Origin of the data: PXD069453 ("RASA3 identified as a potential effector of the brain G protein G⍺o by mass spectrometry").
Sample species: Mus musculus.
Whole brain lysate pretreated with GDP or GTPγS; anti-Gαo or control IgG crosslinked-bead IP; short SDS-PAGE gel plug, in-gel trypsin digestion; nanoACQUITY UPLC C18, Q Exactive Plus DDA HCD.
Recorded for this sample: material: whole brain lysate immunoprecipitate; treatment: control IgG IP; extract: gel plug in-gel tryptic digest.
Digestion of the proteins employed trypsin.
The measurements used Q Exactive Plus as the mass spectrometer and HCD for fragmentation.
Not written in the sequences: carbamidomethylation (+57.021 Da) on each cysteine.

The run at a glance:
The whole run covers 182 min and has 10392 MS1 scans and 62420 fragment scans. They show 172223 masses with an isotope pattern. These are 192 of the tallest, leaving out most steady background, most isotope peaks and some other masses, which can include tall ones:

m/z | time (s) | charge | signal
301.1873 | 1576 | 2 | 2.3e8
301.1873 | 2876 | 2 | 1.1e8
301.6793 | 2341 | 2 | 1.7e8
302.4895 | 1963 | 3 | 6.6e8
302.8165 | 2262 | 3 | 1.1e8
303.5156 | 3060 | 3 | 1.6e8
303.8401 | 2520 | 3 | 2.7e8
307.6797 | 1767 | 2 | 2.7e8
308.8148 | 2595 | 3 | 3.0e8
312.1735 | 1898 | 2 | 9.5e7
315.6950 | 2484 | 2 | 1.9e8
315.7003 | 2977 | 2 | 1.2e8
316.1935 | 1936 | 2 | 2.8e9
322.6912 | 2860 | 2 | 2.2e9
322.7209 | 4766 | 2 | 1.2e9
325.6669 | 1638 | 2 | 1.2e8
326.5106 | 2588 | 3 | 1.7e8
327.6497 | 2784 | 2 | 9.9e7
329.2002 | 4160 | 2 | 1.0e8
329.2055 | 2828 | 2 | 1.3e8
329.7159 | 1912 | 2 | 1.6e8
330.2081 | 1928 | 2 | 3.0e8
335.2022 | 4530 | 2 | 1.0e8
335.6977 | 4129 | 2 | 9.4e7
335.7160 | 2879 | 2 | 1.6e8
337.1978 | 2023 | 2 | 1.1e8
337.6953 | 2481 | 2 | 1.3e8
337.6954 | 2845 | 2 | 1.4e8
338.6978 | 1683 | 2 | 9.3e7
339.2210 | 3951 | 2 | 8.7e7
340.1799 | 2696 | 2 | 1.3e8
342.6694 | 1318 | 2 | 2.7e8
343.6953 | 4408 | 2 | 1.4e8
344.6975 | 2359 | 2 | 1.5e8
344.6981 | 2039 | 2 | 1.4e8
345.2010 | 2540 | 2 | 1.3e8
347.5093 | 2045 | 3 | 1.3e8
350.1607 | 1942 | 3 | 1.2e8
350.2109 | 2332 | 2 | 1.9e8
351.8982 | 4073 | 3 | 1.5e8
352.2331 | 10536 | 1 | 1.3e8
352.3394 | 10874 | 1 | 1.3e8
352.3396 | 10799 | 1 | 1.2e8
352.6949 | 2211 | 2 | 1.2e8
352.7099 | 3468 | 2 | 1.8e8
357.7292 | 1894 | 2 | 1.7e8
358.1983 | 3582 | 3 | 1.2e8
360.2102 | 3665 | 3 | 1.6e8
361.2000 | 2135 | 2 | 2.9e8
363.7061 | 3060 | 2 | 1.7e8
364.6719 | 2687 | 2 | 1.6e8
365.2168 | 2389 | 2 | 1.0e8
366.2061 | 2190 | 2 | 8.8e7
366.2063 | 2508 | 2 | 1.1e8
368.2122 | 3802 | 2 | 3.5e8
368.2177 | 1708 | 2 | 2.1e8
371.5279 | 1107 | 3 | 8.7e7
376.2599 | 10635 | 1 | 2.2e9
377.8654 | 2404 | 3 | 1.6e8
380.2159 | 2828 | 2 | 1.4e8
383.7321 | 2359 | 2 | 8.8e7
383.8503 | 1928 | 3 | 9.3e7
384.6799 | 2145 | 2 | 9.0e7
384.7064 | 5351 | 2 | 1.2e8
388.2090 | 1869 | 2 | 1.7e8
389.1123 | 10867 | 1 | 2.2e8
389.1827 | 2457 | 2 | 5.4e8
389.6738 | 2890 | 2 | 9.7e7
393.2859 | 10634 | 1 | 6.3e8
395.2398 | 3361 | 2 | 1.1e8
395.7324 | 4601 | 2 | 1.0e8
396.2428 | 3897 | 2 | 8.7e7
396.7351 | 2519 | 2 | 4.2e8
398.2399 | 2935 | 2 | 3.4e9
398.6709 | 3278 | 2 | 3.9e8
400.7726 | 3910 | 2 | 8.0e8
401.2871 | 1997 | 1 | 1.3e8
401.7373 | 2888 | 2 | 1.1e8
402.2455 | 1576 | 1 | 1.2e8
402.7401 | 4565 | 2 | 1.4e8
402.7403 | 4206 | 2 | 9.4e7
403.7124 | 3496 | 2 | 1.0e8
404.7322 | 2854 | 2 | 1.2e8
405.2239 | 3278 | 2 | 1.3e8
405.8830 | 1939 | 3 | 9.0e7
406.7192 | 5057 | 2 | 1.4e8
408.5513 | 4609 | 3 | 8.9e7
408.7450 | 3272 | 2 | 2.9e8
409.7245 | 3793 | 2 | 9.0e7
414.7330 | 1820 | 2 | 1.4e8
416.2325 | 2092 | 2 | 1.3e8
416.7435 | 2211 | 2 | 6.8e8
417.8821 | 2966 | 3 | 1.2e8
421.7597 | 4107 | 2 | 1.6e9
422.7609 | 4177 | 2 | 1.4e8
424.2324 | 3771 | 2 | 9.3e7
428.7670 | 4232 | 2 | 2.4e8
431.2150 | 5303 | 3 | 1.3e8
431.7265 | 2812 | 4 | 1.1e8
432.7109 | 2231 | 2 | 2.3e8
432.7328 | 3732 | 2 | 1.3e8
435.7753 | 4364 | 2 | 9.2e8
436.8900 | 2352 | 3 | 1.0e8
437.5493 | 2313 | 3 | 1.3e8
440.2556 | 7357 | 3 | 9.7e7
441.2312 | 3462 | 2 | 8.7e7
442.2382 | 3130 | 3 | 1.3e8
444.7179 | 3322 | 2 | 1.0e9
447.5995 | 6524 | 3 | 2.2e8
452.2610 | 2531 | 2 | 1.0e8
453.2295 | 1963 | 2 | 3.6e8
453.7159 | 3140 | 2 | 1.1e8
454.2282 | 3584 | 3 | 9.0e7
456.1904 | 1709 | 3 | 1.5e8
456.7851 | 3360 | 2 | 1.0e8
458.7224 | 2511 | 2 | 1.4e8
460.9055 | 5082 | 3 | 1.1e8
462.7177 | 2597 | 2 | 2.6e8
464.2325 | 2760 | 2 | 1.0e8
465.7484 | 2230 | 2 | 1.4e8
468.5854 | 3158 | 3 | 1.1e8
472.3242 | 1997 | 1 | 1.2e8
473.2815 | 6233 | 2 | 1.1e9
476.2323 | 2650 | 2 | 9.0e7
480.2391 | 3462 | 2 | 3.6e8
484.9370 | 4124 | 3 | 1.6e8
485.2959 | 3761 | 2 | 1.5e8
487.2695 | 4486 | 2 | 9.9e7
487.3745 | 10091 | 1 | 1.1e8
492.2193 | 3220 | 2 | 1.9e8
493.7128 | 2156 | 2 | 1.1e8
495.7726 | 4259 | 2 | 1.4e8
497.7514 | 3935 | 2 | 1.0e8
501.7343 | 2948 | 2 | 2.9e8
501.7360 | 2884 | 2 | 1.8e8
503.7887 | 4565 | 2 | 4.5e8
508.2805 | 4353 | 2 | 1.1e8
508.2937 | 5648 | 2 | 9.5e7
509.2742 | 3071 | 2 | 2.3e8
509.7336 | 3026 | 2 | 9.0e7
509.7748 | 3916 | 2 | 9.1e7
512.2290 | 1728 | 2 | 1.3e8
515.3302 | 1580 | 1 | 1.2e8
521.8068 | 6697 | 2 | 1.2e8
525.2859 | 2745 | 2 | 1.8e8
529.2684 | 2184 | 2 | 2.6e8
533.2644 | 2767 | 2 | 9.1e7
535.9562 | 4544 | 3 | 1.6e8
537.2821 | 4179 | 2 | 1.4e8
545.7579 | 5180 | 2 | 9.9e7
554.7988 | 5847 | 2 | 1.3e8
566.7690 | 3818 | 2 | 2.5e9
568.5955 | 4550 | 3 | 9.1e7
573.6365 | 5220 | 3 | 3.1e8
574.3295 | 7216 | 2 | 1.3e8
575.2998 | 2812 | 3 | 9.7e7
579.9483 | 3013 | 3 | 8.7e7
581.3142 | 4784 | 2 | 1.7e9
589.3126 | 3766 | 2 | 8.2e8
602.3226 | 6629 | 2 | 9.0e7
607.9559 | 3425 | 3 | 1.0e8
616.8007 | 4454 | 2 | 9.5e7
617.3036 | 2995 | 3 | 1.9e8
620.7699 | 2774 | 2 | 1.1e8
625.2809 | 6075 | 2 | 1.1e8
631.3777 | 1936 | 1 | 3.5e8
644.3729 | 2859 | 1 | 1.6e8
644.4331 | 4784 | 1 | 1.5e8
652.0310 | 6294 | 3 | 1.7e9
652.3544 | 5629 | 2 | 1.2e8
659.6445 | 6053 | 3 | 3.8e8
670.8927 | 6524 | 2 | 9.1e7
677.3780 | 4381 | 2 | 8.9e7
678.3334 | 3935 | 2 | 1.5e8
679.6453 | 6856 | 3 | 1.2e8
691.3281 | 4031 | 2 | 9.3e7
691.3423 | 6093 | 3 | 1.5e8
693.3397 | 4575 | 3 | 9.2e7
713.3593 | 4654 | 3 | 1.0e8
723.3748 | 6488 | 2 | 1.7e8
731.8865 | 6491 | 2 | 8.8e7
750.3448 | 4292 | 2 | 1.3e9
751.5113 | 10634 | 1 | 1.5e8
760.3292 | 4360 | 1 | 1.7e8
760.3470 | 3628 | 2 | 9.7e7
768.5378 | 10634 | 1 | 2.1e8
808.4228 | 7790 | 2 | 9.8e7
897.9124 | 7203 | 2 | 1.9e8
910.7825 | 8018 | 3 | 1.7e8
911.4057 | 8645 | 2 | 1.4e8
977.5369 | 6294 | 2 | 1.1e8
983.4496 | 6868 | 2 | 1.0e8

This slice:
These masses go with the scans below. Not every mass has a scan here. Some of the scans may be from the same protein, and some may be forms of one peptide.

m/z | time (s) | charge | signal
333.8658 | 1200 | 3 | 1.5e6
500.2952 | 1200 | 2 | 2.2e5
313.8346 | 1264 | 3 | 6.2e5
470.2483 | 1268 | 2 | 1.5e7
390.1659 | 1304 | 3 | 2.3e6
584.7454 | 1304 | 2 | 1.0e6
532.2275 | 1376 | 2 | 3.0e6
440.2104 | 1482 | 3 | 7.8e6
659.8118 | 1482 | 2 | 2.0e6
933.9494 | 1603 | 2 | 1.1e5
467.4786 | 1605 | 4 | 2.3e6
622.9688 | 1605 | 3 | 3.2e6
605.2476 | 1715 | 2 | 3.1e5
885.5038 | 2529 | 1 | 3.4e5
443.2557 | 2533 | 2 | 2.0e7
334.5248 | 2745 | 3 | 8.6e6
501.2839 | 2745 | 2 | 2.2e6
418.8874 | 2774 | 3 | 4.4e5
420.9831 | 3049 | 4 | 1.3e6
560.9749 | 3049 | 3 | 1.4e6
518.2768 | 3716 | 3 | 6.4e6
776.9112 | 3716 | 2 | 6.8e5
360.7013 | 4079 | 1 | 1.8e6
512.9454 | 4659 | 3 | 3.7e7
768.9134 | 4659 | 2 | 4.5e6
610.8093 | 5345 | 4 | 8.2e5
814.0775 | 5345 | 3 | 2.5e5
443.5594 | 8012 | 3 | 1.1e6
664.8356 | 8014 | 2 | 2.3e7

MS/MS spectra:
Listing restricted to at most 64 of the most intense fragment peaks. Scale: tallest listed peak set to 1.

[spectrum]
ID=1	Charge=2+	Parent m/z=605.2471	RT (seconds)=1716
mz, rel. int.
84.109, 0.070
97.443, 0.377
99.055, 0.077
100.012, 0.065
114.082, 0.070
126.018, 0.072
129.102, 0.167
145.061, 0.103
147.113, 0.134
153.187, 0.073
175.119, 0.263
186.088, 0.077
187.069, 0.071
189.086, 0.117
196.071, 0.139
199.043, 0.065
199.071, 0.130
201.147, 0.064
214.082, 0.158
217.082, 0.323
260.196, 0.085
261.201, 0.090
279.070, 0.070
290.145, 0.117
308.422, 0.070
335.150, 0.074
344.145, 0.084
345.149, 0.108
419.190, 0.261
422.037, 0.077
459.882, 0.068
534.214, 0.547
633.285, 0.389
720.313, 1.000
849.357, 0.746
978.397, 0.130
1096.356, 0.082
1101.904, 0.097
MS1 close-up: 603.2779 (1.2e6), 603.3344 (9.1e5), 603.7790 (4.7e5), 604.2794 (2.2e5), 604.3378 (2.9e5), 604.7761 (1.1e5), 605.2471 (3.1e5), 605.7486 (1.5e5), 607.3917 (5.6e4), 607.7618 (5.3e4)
Peak identities: 175.119 y1 +R, 290.145 y2 +D, 419.190 y3 +E, 534.214 y4 +D, 633.285 y5 +V, 720.313 y6 +S, 849.357 y7 +E, 978.397 y8 +E, 145.061 b2 +GS, 214.082 b3-H2O, 189.086 internal-SE-CO, 199.071 internal-SE-H2O, 217.082 internal-SE, 344.145 internal-VDE
Proposed sequence: GSSEESVDEDR, 99%
From: Ankyrin-2 (Ank2, Q8C8R3)

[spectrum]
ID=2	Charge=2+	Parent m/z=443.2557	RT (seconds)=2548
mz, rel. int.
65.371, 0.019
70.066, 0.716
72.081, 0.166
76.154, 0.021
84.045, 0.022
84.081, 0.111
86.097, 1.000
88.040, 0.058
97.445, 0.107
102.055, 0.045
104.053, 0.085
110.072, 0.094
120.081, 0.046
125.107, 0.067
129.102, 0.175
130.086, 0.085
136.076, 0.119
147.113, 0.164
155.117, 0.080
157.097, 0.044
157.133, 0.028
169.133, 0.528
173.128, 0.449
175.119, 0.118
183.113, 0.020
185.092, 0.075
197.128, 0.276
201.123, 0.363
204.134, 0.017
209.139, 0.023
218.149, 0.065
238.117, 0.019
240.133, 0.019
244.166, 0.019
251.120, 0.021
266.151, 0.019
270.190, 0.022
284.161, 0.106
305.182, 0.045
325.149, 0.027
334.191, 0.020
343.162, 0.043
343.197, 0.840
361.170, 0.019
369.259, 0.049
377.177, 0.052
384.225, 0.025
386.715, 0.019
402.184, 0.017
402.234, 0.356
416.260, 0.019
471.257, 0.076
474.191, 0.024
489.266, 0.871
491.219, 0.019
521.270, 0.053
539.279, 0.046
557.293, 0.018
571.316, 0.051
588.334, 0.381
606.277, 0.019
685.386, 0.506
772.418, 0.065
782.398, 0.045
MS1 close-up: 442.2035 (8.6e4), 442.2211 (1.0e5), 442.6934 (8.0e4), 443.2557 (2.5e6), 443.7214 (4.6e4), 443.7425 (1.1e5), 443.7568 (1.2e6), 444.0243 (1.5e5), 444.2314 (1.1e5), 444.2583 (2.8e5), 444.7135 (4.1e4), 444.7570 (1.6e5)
Peak identities: 147.113 y1 +K, 218.149 y2 +A, 305.182 y3 +S, 402.234 y4 +P, 489.266 y5 +S, 588.334 y6 +V, 685.386 y7 +P, 343.197 y7^2, 772.418 y8 +S, 386.715 y8^2, 201.123 b2 +LS, 129.102 y1-H2O, 130.086 y1-NH3, 384.225 y4-H2O, 471.257 y5-H2O, 334.191 y7-H2O^2, 183.113 b2-H2O, 173.128 a2, 157.097 internal-SP-CO, 169.133 internal-PV-CO, 185.092 internal-SP, 197.128 internal-PV, 266.151 internal-SPV-H2O, 284.161 internal-SPV, 343.162 internal-SPSA, 539.279 internal-PVSPSA, 70.066 imm(P), 72.081 imm(V), 84.081 imm(K-NH3), 86.097 imm(L/I)
Proposed sequence: LSPVSPSAK, 99%
From: Ankyrin-2 (Ank2, Q8C8R3)

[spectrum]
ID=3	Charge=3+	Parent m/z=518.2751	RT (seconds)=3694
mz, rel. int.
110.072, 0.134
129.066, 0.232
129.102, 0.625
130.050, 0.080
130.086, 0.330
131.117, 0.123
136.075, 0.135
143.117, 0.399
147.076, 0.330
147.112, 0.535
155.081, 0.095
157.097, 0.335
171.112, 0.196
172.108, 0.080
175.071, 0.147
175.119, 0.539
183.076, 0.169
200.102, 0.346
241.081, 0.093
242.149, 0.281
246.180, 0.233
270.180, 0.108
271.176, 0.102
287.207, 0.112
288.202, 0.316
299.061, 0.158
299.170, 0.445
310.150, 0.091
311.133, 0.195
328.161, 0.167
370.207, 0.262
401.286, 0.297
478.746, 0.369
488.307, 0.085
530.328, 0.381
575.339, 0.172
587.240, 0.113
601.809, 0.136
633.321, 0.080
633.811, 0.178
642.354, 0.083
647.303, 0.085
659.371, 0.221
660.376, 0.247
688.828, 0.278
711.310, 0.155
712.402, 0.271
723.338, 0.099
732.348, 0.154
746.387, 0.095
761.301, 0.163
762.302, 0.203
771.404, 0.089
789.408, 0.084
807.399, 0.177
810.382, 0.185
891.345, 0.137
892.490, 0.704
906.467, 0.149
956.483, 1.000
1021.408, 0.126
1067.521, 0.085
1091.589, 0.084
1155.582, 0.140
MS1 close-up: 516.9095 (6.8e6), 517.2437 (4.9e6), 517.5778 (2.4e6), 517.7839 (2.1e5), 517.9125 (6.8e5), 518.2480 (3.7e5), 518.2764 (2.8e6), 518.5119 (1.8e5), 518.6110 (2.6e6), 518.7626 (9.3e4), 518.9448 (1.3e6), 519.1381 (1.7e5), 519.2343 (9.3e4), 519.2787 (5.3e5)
Peak identities: 147.112 y1 +K, 246.180 y2 +V, 488.307 y4 +EL, 575.339 y5 +S, 712.402 y6 +H, 956.483 y8 +PM[Oxidation], 478.746 y8^2, 1155.582 y10 +AQ, 157.097 b2 +VG, 270.180 b3 +L, 130.086 y1-NH3, 892.490 y8-CH4SO, 1067.521 y9-NH3, 1091.589 y10-CH4SO, 633.321 y11-H2O^2, 633.811 y11-NH3^2, 129.102 a2, 299.170 internal-GLQ, 328.161 internal-QAQ, 370.207 internal-GLQA, 711.310 internal-PM[Oxidation]HSEL, 110.072 imm(H)
Proposed sequence: VGLQAQPM[Oxidation]HSELVK, 99%
From: Ankyrin-2 (Ank2, Q8C8R3)
Probably co-isolated: SSGREEDEEELLR, 3+, precursor 516.91. Ions: 175.071 b2, 175.119 y1, 288.202 y2, 401.286 y3, 530.328 y4, 659.371 y5, 761.301 b7

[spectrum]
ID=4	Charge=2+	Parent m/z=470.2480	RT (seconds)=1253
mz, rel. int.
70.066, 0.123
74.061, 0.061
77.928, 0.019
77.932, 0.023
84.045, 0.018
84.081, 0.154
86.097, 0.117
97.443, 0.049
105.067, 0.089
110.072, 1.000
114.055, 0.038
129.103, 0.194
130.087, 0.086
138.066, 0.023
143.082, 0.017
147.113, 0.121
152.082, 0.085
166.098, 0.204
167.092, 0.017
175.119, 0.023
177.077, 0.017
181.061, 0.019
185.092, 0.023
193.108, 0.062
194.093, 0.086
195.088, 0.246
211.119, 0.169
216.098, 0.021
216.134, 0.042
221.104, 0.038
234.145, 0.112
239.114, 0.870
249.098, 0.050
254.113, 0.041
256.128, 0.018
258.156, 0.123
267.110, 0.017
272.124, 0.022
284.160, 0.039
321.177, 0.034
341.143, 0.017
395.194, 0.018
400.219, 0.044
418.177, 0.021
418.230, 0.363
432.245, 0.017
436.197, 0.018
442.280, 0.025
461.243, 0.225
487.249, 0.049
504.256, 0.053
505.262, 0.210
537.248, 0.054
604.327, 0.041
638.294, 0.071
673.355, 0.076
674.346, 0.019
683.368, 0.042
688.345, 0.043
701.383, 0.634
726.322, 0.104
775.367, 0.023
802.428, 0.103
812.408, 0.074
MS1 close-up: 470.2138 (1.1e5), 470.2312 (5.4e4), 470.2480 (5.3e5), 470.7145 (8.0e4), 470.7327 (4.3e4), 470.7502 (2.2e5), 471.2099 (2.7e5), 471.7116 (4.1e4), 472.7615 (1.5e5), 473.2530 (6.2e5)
Peak identities: 147.113 y1 +K, 234.145 y2 +S, 321.177 y3 +S, 418.230 y4 +P, 505.262 y5 +S, 604.327 y6 +V, 701.383 y7 +P, 802.428 y8 +T, 239.114 b2 +HT, 129.103 y1-H2O, 130.087 y1-NH3, 216.134 y2-H2O, 400.219 y4-H2O, 487.249 y5-H2O, 683.368 y7-H2O, 221.104 b2-H2O, 504.256 b5-H2O, 688.345 b7-H2O, 775.367 b8-H2O, 211.119 a2, 461.243 prec-H2O^2, 185.092 internal-SP, 254.113 internal-SPS-H2O, 272.124 internal-SPS, 284.160 internal-PVS, 70.066 imm(P), 74.061 imm(T), 84.081 imm(K-NH3), 110.072 imm(H)
Proposed sequence: HTPVSPSSK, 99%
From: Ankyrin-2 (Ank2, Q8C8R3)

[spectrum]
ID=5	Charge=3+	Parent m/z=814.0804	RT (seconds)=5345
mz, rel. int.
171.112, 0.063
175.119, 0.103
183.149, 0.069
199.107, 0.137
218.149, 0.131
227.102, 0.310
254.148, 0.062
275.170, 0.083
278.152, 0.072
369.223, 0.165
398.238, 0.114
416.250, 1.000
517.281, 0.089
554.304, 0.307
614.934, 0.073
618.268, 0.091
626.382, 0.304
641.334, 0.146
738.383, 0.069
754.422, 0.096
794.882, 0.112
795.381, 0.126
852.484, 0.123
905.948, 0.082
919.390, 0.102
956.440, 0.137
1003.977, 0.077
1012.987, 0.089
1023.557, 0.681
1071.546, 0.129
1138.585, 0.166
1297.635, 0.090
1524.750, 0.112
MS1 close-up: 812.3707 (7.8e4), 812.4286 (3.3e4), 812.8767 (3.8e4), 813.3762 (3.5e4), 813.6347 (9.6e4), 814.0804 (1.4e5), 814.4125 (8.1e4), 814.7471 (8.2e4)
Peak identities: 218.149 y2 +AK, 416.250 y4 +PT, 626.382 y6 +PL, 852.484 y8 +PE, 618.268 b6, 919.390 b9 +SVD, 794.882 b15^2, 956.440 b18^2 +PEP, 1012.987 b19^2 +L, 398.238 y4-H2O, 1003.977 b19-H2O^2, 171.112 internal-GL, 199.107 internal-PT, 227.102 internal-PE, 795.381 b15^2 13C
Proposed sequence: KGSSEESVDEDRGLVPEPLPTAK, 90%
From: Ankyrin-2 (Ank2, Q8C8R3)

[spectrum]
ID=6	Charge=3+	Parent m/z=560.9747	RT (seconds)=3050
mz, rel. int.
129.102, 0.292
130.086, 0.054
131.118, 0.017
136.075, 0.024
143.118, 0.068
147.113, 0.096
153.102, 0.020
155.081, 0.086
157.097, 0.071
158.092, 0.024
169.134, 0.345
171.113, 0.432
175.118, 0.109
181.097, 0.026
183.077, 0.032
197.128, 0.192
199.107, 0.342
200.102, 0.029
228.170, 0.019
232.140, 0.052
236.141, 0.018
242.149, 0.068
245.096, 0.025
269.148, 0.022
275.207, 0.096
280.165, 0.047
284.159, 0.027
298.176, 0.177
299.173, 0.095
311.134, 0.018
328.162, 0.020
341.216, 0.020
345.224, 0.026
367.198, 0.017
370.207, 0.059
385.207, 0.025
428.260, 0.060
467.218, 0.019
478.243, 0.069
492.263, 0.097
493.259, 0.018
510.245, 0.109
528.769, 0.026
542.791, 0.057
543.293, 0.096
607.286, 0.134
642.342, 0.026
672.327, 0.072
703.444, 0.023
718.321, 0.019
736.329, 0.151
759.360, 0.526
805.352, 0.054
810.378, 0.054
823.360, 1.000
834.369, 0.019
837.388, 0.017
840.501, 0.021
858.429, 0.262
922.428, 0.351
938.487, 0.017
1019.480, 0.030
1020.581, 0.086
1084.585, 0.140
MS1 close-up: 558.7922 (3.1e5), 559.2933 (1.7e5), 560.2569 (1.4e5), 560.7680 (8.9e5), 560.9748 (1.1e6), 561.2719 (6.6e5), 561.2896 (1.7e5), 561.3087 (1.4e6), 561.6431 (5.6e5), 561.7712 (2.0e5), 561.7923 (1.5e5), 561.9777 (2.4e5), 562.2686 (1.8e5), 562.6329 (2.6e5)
Compared with scan 3, the neutral mass is about 128.10 Da heavier. Shared peaks include that scan's b2 and y1. Moved by the same mass, divided by the ion's charge: that scan's y5 to 703.444 (y6 here), y6 to 840.501 (y7 here), y8 to 1084.585 (y9 here), y8^2 to 542.791 (y9^2 here).
Peak identities: 147.113 y1 +K, 275.207 y2 +K, 703.444 y6, 840.501 y7 +H, 1084.585 y9 +PM[Oxidation], 542.791 y9^2, 642.342 y11^2 +AQ, 157.097 b2 +VG, 130.086 y1-NH3, 1020.581 y9-CH4SO, 129.102 a2
Proposed sequence: VGLQAQPM[Oxidation]HSELVKK, 90%
From: Ankyrin-2 (Ank2, Q8C8R3)

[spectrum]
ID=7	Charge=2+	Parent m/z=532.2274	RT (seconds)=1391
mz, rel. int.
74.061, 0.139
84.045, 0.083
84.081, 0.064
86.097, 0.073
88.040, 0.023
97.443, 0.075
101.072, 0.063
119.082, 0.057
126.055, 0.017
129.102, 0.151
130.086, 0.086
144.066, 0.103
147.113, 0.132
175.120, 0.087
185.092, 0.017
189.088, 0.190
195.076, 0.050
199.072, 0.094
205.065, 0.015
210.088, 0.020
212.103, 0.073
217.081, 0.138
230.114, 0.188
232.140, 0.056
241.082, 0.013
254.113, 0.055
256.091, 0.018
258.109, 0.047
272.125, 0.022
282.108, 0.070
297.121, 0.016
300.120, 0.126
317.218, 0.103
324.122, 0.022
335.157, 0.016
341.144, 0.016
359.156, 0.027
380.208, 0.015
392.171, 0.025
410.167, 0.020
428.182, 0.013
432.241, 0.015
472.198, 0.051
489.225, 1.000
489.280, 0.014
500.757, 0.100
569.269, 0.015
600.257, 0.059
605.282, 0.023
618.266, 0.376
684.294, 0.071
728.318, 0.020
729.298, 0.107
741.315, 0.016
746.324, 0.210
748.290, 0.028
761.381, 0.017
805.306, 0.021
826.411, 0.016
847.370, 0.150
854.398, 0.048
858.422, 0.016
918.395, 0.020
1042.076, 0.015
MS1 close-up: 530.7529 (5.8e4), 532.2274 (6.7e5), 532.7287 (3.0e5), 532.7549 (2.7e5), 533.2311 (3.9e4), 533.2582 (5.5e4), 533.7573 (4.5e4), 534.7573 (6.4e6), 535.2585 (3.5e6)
Peak identities: 175.120 y1 +R, 232.140 y2 +G, 392.171 y3 +C, 489.225 y4 +P, 618.266 y5 +E, 746.324 y6 +Q, 847.370 y7 +T, 217.081 b2 +DT, 472.198 y4-NH3, 600.257 y5-H2O, 728.318 y6-H2O, 729.298 y6-NH3, 199.072 b2-H2O, 300.120 b3-H2O, 428.182 b4-H2O, 88.040 a1, 189.088 a2, 212.103 internal-TQ-H2O, 230.114 internal-TQ, 258.109 internal-QE, 341.144 internal-TQE-H2O, 359.156 internal-TQE, 74.061 imm(T), 84.045 imm(E-H2O), 101.072 imm(Q)
Proposed sequence: DTTQEPCGR, 99%
From: Ankyrin-2 (Ank2, Q8C8R3)

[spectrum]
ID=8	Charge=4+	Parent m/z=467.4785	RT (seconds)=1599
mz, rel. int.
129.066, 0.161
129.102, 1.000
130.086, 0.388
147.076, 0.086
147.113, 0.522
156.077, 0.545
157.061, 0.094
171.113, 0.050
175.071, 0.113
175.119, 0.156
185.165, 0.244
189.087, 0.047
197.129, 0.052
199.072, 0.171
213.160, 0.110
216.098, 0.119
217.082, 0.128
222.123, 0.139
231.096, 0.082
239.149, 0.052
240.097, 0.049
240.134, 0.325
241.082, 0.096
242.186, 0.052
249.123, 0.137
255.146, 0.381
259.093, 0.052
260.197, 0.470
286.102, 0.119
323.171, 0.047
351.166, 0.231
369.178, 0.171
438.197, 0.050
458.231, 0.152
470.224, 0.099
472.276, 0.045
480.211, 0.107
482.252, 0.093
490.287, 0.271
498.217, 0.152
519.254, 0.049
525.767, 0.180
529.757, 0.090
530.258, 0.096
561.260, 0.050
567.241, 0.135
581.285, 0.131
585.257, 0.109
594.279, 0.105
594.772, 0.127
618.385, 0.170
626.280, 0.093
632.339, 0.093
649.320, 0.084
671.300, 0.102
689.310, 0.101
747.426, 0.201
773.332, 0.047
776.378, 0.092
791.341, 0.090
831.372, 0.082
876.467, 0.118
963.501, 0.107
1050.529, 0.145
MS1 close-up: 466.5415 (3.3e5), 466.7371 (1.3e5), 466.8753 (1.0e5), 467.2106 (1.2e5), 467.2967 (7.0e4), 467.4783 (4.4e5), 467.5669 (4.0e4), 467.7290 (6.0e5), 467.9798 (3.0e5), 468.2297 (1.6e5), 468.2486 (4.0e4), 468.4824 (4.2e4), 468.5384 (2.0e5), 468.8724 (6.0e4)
Peak identities: 147.113 y1 +K, 260.197 y2 +L, 490.287 y4 +TE, 618.385 y5 +K, 747.426 y6 +E, 876.467 y7 +E, 963.501 y8 +S, 482.252 y8^2, 1050.529 y9 +S, 525.767 y9^2, 689.310 b6, 129.102 y1-H2O, 130.086 y1-NH3, 242.186 y2-H2O, 472.276 y4-H2O, 581.285 y10-NH3^2, 239.149 b2-H2O, 240.134 b2-NH3, 369.178 b3-NH3, 498.217 b4-NH3, 249.123 b4-H2O^2, 585.257 b5-NH3, 671.300 b6-H2O, 147.076 internal-SS-CO, 157.061 internal-SS-H2O, 175.071 internal-SS, 189.087 internal-ES-CO, 199.072 internal-ES-H2O, 216.098 internal-SQ, 217.082 internal-ES, 231.096 internal-TE, 241.082 internal-EE-H2O, 259.093 internal-EE
Proposed sequence: QKEESSQSSEEKTELK, 99%
From: Ankyrin-2 (Ank2, Q8C8R3)

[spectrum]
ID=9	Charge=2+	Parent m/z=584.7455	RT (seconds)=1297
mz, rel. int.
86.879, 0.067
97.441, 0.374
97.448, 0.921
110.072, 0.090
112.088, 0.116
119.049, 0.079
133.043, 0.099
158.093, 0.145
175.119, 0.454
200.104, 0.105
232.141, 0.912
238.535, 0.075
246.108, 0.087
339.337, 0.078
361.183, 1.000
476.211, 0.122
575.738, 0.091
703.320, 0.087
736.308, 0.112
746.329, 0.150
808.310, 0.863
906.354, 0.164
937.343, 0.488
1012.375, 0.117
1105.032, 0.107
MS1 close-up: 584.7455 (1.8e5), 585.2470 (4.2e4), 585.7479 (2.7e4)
Peak identities: 175.119 y1 +R, 232.141 y2 +G, 361.183 y3 +E, 476.211 y4 +D, 246.108 b3 +SGT, 808.310 b7, 937.343 b8 +E, 158.093 y1-NH3, 746.329 y6-NH3, 906.354 y7-NH3, 575.738 prec-H2O^2, 112.088 imm(R-NH3), 133.043 imm(C(cam))
Proposed sequence: SGTCMRDEGR, 99%
From: Ankyrin-2 (Ank2, Q8C8R3)

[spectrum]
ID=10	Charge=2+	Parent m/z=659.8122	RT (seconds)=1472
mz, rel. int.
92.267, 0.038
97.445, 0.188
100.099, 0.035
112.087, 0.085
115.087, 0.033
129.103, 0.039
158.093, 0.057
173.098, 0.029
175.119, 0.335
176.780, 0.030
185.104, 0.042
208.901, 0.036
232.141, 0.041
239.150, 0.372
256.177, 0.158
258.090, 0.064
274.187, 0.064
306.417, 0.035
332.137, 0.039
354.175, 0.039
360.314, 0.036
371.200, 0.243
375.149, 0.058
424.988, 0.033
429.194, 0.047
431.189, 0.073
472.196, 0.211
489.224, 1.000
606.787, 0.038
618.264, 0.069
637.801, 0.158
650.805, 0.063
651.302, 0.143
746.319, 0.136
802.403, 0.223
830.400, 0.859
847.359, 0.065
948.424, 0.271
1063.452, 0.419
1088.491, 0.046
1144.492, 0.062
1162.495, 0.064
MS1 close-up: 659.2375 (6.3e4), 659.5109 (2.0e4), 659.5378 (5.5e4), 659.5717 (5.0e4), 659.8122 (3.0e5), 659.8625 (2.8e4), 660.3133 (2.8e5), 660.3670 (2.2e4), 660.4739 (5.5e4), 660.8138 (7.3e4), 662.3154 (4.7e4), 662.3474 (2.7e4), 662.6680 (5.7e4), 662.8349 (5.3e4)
Relative to scan 7, the neutral mass is about 255.17 Da heavier. Shared peaks include scan 7's y1, y2, y4, y5, y6 and y7.
Peak identities: 175.119 y1 +R, 232.141 y2 +G, 489.224 y4 +PC, 618.264 y5 +E, 746.319 y6 +Q, 847.359 y7 +T, 948.424 y8 +T, 1063.452 y9 +D, 256.177 b2 +VR, 371.200 b3 +D, 830.400 b7, 1144.492 b10 +PCG, 158.093 y1-NH3, 375.149 y3-NH3, 472.196 y4-NH3, 239.150 b2-NH3, 354.175 b3-NH3, 802.403 a7, 650.805 prec-H2O^2, 651.302 prec-NH3^2, 258.090 internal-PC, 112.087 imm(R-NH3)
Proposed sequence: VRDTTQEPCGR, 99%
From: Ankyrin-2 (Ank2, Q8C8R3)

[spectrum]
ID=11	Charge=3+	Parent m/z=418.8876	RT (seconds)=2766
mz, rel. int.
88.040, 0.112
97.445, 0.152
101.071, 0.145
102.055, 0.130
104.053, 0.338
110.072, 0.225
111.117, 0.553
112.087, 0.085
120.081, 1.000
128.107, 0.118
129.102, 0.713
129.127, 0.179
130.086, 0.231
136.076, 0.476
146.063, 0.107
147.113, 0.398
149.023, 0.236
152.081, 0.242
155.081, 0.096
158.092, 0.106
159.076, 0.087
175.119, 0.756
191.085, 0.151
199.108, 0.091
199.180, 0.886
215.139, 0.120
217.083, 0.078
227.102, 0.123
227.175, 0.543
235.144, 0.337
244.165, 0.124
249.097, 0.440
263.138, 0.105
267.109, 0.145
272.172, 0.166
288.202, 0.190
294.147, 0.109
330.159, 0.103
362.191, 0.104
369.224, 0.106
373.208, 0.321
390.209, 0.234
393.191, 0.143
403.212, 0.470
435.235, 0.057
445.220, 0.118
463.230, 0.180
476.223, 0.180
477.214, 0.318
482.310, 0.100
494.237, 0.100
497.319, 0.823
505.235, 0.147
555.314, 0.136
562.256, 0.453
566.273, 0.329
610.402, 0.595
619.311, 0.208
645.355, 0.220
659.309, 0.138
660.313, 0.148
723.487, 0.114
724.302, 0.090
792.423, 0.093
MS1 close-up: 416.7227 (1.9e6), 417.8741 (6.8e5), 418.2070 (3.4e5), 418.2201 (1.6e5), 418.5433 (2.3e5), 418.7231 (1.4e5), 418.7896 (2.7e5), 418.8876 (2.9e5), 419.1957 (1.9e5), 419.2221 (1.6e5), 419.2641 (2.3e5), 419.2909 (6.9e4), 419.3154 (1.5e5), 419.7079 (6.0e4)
Peak identities: 147.113 y1 +K, 373.208 y3 +PE, 645.355 y6 +SGK, 792.423 y7 +F, 267.109 b2 +[Acetyl]-HS, 463.230 b4 +PV, 129.102 y1-H2O, 130.086 y1-NH3, 249.097 b2-H2O, 445.220 b4-H2O, 152.081 a1, 435.235 a4, 102.055 imm(E), 110.072 imm(H), 120.081 imm(F)
Proposed sequence: [Acetyl]-HSPVFSGKPEK, 75%
From: Ankyrin-2 (Ank2, Q8C8R3), if the peptide is right

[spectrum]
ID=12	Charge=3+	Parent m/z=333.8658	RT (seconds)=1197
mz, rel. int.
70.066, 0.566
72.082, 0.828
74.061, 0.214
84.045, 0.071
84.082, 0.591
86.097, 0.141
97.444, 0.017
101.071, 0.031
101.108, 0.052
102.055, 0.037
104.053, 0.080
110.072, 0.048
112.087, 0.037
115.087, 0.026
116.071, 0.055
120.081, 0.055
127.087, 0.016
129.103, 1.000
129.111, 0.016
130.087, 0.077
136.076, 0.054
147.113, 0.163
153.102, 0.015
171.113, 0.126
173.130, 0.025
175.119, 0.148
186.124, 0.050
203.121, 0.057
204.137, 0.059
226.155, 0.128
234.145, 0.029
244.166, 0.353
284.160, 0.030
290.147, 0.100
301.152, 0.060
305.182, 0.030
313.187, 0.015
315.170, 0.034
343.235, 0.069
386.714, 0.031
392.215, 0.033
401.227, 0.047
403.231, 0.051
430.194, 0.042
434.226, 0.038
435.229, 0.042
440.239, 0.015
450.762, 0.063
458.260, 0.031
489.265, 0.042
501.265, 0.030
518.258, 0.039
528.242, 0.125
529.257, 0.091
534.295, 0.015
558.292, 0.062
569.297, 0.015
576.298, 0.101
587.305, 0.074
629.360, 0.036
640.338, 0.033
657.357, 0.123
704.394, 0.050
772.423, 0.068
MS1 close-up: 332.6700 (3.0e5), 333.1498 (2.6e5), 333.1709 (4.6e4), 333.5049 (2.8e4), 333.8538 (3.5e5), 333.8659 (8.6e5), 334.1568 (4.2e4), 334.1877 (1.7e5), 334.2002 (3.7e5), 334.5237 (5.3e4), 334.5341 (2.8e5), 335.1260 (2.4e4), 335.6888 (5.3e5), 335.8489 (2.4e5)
Peak identities: 147.113 y1 +K, 74.061 y1^2, 244.166 y2 +P, 343.235 y3 +V, 458.260 y4 +D, 587.305 y5 +E, 772.423 y7 +GK, 386.714 y7^2, 450.762 y8^2 +K, 657.357 b6, 129.103 y1-H2O, 130.087 y1-NH3, 226.155 y2-H2O, 569.297 y5-H2O, 640.338 b6-NH3, 629.360 a6, 315.170 internal-GKE, 430.194 internal-GKED, 70.066 imm(P), 72.082 imm(V), 84.045 imm(E-H2O), 84.082 imm(K-NH3), 101.108 imm(K), 102.055 imm(E)
Proposed sequence: VKGKEDVPK, 99%
From: Ankyrin-2 (Ank2, Q8C8R3)

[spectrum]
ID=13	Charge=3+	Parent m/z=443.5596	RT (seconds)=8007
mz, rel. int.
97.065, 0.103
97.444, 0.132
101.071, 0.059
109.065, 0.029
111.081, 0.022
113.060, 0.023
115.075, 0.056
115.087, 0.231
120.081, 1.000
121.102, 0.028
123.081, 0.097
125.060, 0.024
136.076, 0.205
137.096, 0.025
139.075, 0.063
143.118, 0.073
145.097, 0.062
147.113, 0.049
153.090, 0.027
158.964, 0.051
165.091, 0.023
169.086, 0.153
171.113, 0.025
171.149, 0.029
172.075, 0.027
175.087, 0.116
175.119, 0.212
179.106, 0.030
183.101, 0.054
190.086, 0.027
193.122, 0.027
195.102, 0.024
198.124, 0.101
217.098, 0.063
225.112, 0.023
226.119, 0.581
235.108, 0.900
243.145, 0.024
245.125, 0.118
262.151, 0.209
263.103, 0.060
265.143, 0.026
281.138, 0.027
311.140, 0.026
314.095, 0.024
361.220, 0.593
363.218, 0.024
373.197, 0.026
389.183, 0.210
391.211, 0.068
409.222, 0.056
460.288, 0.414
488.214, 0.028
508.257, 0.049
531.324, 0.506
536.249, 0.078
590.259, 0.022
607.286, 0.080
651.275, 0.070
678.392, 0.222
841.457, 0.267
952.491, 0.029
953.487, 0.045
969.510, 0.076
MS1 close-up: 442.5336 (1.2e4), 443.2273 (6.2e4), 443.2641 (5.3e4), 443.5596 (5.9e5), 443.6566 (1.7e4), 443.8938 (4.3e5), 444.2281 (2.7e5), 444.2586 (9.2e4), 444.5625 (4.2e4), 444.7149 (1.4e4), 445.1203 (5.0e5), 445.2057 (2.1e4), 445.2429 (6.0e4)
Peak identities: 175.119 y1 +R, 262.151 y2 +S, 361.220 y3 +V, 460.288 y4 +V, 531.324 y5 +A, 678.392 y6 +F, 841.457 y7 +Y, 969.510 y8 +Q, 263.103 b2 +DF, 488.214 b4 +PQ, 651.275 b5 +Y, 245.125 y2-NH3, 952.491 y8-NH3, 235.108 a2, 143.118 internal-AV-CO, 171.113 internal-AV, 198.124 internal-PQ-CO, 226.119 internal-PQ, 311.140 internal-YF, 389.183 internal-PQY, 536.249 internal-FPQY, 607.286 internal-PQYFA, 101.071 imm(Q), 120.081 imm(F), 136.076 imm(Y)
Proposed sequence: DFPQYFAVVSR, 99%
From: Ankyrin-2 (Ank2, Q8C8R3) (or a close relative)

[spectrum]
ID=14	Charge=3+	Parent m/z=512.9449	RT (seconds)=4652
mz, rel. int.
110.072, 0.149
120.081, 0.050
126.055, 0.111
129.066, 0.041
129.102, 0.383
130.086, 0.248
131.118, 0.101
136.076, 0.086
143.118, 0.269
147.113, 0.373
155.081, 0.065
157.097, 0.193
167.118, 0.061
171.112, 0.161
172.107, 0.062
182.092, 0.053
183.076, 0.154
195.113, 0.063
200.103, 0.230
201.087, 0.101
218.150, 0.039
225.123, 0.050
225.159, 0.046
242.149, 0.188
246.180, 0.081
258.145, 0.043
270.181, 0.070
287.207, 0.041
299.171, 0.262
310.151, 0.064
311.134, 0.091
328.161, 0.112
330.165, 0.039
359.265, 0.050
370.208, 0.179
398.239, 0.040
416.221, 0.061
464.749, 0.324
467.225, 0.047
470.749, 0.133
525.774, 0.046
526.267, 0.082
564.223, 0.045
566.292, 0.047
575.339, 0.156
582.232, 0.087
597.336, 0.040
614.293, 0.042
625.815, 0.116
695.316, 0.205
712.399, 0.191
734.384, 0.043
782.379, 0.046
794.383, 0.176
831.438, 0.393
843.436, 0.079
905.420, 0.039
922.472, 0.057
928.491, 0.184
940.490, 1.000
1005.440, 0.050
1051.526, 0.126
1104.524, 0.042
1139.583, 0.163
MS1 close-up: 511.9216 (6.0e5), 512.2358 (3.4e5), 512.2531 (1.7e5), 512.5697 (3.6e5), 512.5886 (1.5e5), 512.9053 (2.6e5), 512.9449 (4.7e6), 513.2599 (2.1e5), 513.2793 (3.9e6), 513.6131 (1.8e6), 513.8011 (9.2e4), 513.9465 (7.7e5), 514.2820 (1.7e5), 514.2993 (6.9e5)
Relative to scan 3, the neutral mass is about 15.99 Da lighter. The peaks in common include scan 3's b2, b3, y1, y2, y5 and y6. Shifted by that mass, divided by the ion's charge: scan 3's y8 to 940.490, y8^2 to 470.749, y10 to 1139.583.
Peak identities: 147.113 y1 +K, 246.180 y2 +V, 359.265 y3 +L, 575.339 y5 +SE, 712.399 y6 +H, 843.436 y7 +M, 940.490 y8 +P, 470.749 y8^2, 1139.583 y10 +AQ, 157.097 b2 +VG, 270.181 b3 +L, 398.239 b4 +Q, 597.336 b6 +AQ, 130.086 y1-NH3, 922.472 y8-H2O, 1051.526 y9-NH3, 525.774 y9-H2O^2, 526.267 y9-NH3^2, 625.815 y11-NH3^2, 129.102 a2, 143.118 internal-GL-CO, 171.112 internal-GL, 172.107 internal-QA-CO, 200.103 internal-QA, 242.149 internal-LQ, 299.171 internal-GLQ, 328.161 internal-QAQ, 330.165 internal-SEL, 370.208 internal-GLQA, 467.225 internal-HSEL, 582.232 internal-PMHSE, 695.316 internal-PMHSEL, 110.072 imm(H)
Proposed sequence: VGLQAQPMHSELVK, 99%
From: Ankyrin-2 (Ank2, Q8C8R3)

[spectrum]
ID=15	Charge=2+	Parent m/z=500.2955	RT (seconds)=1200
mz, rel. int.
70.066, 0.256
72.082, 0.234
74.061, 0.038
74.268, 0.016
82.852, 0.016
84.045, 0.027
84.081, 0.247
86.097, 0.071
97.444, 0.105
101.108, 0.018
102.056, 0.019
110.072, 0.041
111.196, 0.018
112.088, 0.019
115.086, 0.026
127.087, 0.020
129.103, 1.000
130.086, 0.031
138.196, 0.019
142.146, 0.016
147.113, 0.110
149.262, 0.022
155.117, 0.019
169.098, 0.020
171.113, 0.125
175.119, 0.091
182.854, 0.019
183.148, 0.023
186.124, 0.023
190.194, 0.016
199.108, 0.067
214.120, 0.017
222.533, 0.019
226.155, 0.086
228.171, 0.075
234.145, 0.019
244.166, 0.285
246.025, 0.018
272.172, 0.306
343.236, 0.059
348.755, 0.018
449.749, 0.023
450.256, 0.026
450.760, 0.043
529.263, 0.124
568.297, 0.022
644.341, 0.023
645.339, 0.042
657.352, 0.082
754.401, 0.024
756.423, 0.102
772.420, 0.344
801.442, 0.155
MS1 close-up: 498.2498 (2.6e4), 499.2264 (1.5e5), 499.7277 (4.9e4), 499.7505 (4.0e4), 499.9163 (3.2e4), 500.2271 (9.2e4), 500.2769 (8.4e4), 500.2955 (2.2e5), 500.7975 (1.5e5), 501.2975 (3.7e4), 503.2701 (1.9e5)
The same neutral mass as scan 12, in a different charge state and at about the same time. Shared peaks include scan 12's b6, y1, y2, y3, y7 and y8^2.
Peak identities: 147.113 y1 +K, 244.166 y2 +P, 343.236 y3 +V, 772.420 y7, 450.760 y8^2 +K, 228.171 b2 +VK, 657.352 b6, 756.423 b7 +V, 129.103 y1-H2O, 130.086 y1-NH3, 226.155 y2-H2O, 754.401 y7-H2O, 70.066 imm(P), 72.082 imm(V), 84.045 imm(E-H2O), 84.081 imm(K-NH3), 101.108 imm(K), 102.056 imm(E)
Proposed sequence: VKGKEDVPK, 99%
From: Ankyrin-2 (Ank2, Q8C8R3)

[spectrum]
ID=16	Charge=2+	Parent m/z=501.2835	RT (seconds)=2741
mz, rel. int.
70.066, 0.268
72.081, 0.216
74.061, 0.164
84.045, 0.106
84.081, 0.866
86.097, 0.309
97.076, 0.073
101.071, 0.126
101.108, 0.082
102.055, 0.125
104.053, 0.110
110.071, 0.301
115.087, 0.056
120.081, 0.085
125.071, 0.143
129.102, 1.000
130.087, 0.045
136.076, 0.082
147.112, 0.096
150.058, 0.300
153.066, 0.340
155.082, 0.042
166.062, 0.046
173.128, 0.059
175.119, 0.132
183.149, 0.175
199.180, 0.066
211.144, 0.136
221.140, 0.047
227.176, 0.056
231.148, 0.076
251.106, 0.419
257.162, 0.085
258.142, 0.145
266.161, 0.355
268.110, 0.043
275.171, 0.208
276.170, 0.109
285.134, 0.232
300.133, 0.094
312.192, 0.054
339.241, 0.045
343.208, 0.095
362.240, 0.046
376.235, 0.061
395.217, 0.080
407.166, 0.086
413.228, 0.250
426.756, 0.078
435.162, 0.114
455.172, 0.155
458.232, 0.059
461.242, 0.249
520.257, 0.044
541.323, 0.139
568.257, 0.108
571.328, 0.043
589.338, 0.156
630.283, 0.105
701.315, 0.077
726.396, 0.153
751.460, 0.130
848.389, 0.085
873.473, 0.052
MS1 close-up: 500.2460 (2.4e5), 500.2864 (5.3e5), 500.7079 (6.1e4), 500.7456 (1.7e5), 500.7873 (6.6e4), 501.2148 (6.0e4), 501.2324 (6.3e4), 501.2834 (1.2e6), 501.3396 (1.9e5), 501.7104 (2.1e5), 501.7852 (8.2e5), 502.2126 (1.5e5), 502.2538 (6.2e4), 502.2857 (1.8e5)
Peak identities: 150.058 y1 +M, 251.106 y2 +T, 461.242 y4 +PI, 589.338 y5 +K, 726.396 y6 +H, 276.170 b2 +KF, 413.228 b3 +H, 541.323 b4 +K, 751.460 b6 +PI, 376.235 b6^2, 426.756 b7^2 +T, 571.328 y5-H2O, 395.217 b3-H2O, 101.108 a1, 312.192 internal-PIT, 339.241 internal-KPI, 70.066 imm(P), 74.061 imm(T), 84.081 imm(K-NH3), 86.097 imm(L/I), 104.053 imm(M), 110.071 imm(H), 120.081 imm(F)
Proposed sequence: KFHKPITM, 99%
From: Ankyrin-2 (Ank2, Q8C8R3) (or a close relative)

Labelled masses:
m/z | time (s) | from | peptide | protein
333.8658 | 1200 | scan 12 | VKGKEDVPK | Ank2
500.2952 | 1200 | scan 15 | VKGKEDVPK | Ank2
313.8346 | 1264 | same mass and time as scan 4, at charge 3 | HTPVSPSSK | Ank2
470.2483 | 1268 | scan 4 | HTPVSPSSK | Ank2
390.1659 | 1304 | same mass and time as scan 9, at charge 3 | SGTCMRDEGR | Ank2
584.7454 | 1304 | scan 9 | SGTCMRDEGR | Ank2
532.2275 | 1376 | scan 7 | DTTQEPCGR | Ank2
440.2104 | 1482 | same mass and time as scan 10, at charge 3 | VRDTTQEPCGR | Ank2
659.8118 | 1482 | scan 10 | VRDTTQEPCGR | Ank2
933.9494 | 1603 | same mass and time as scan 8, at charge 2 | QKEESSQSSEEKTELK | Ank2
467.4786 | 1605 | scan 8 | QKEESSQSSEEKTELK | Ank2
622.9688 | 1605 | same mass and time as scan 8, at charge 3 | QKEESSQSSEEKTELK | Ank2
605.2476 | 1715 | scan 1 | GSSEESVDEDR | Ank2
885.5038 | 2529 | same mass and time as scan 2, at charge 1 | LSPVSPSAK | Ank2
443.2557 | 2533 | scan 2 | LSPVSPSAK | Ank2
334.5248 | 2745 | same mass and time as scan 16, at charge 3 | KFHKPITM | Ank2 (or a close relative)
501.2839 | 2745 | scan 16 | KFHKPITM | Ank2 (or a close relative)
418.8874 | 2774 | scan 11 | [Acetyl]-HSPVFSGKPEK (uncertain) | Ank2, if the peptide is right
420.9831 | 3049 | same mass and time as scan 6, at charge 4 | VGLQAQPM[Oxidation]HSELVKK | Ank2
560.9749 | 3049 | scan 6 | VGLQAQPM[Oxidation]HSELVKK | Ank2
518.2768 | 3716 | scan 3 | VGLQAQPM[Oxidation]HSELVK | Ank2
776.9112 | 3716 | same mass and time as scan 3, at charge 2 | VGLQAQPM[Oxidation]HSELVK | Ank2
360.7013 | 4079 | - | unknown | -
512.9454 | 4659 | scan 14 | VGLQAQPMHSELVK | Ank2
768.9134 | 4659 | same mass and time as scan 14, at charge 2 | VGLQAQPMHSELVK | Ank2
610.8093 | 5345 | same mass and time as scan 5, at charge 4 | KGSSEESVDEDRGLVPEPLPTAK | Ank2
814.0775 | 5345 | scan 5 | KGSSEESVDEDRGLVPEPLPTAK | Ank2
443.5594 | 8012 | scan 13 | DFPQYFAVVSR | Ank2 (or a close relative)
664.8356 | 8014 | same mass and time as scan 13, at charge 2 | DFPQYFAVVSR | Ank2 (or a close relative)

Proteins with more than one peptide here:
- Scans 1, 2, 3, 4, 5, 6, 7, 8, 9, 10, 12, 13, 14, 15 and 16: 13 peptides of Ankyrin-2 (Ank2, Q8C8R3). These scans cover residues 1113-1123, 1161-1175, 1195-1202, 1384-1394, 1535-1544, 1681-1719, 1758-1766, 1803-1811 and 1815-1823 of its 3898 residues. 2 of the peptides could also come from a close relative. Scan 11 may belong here too.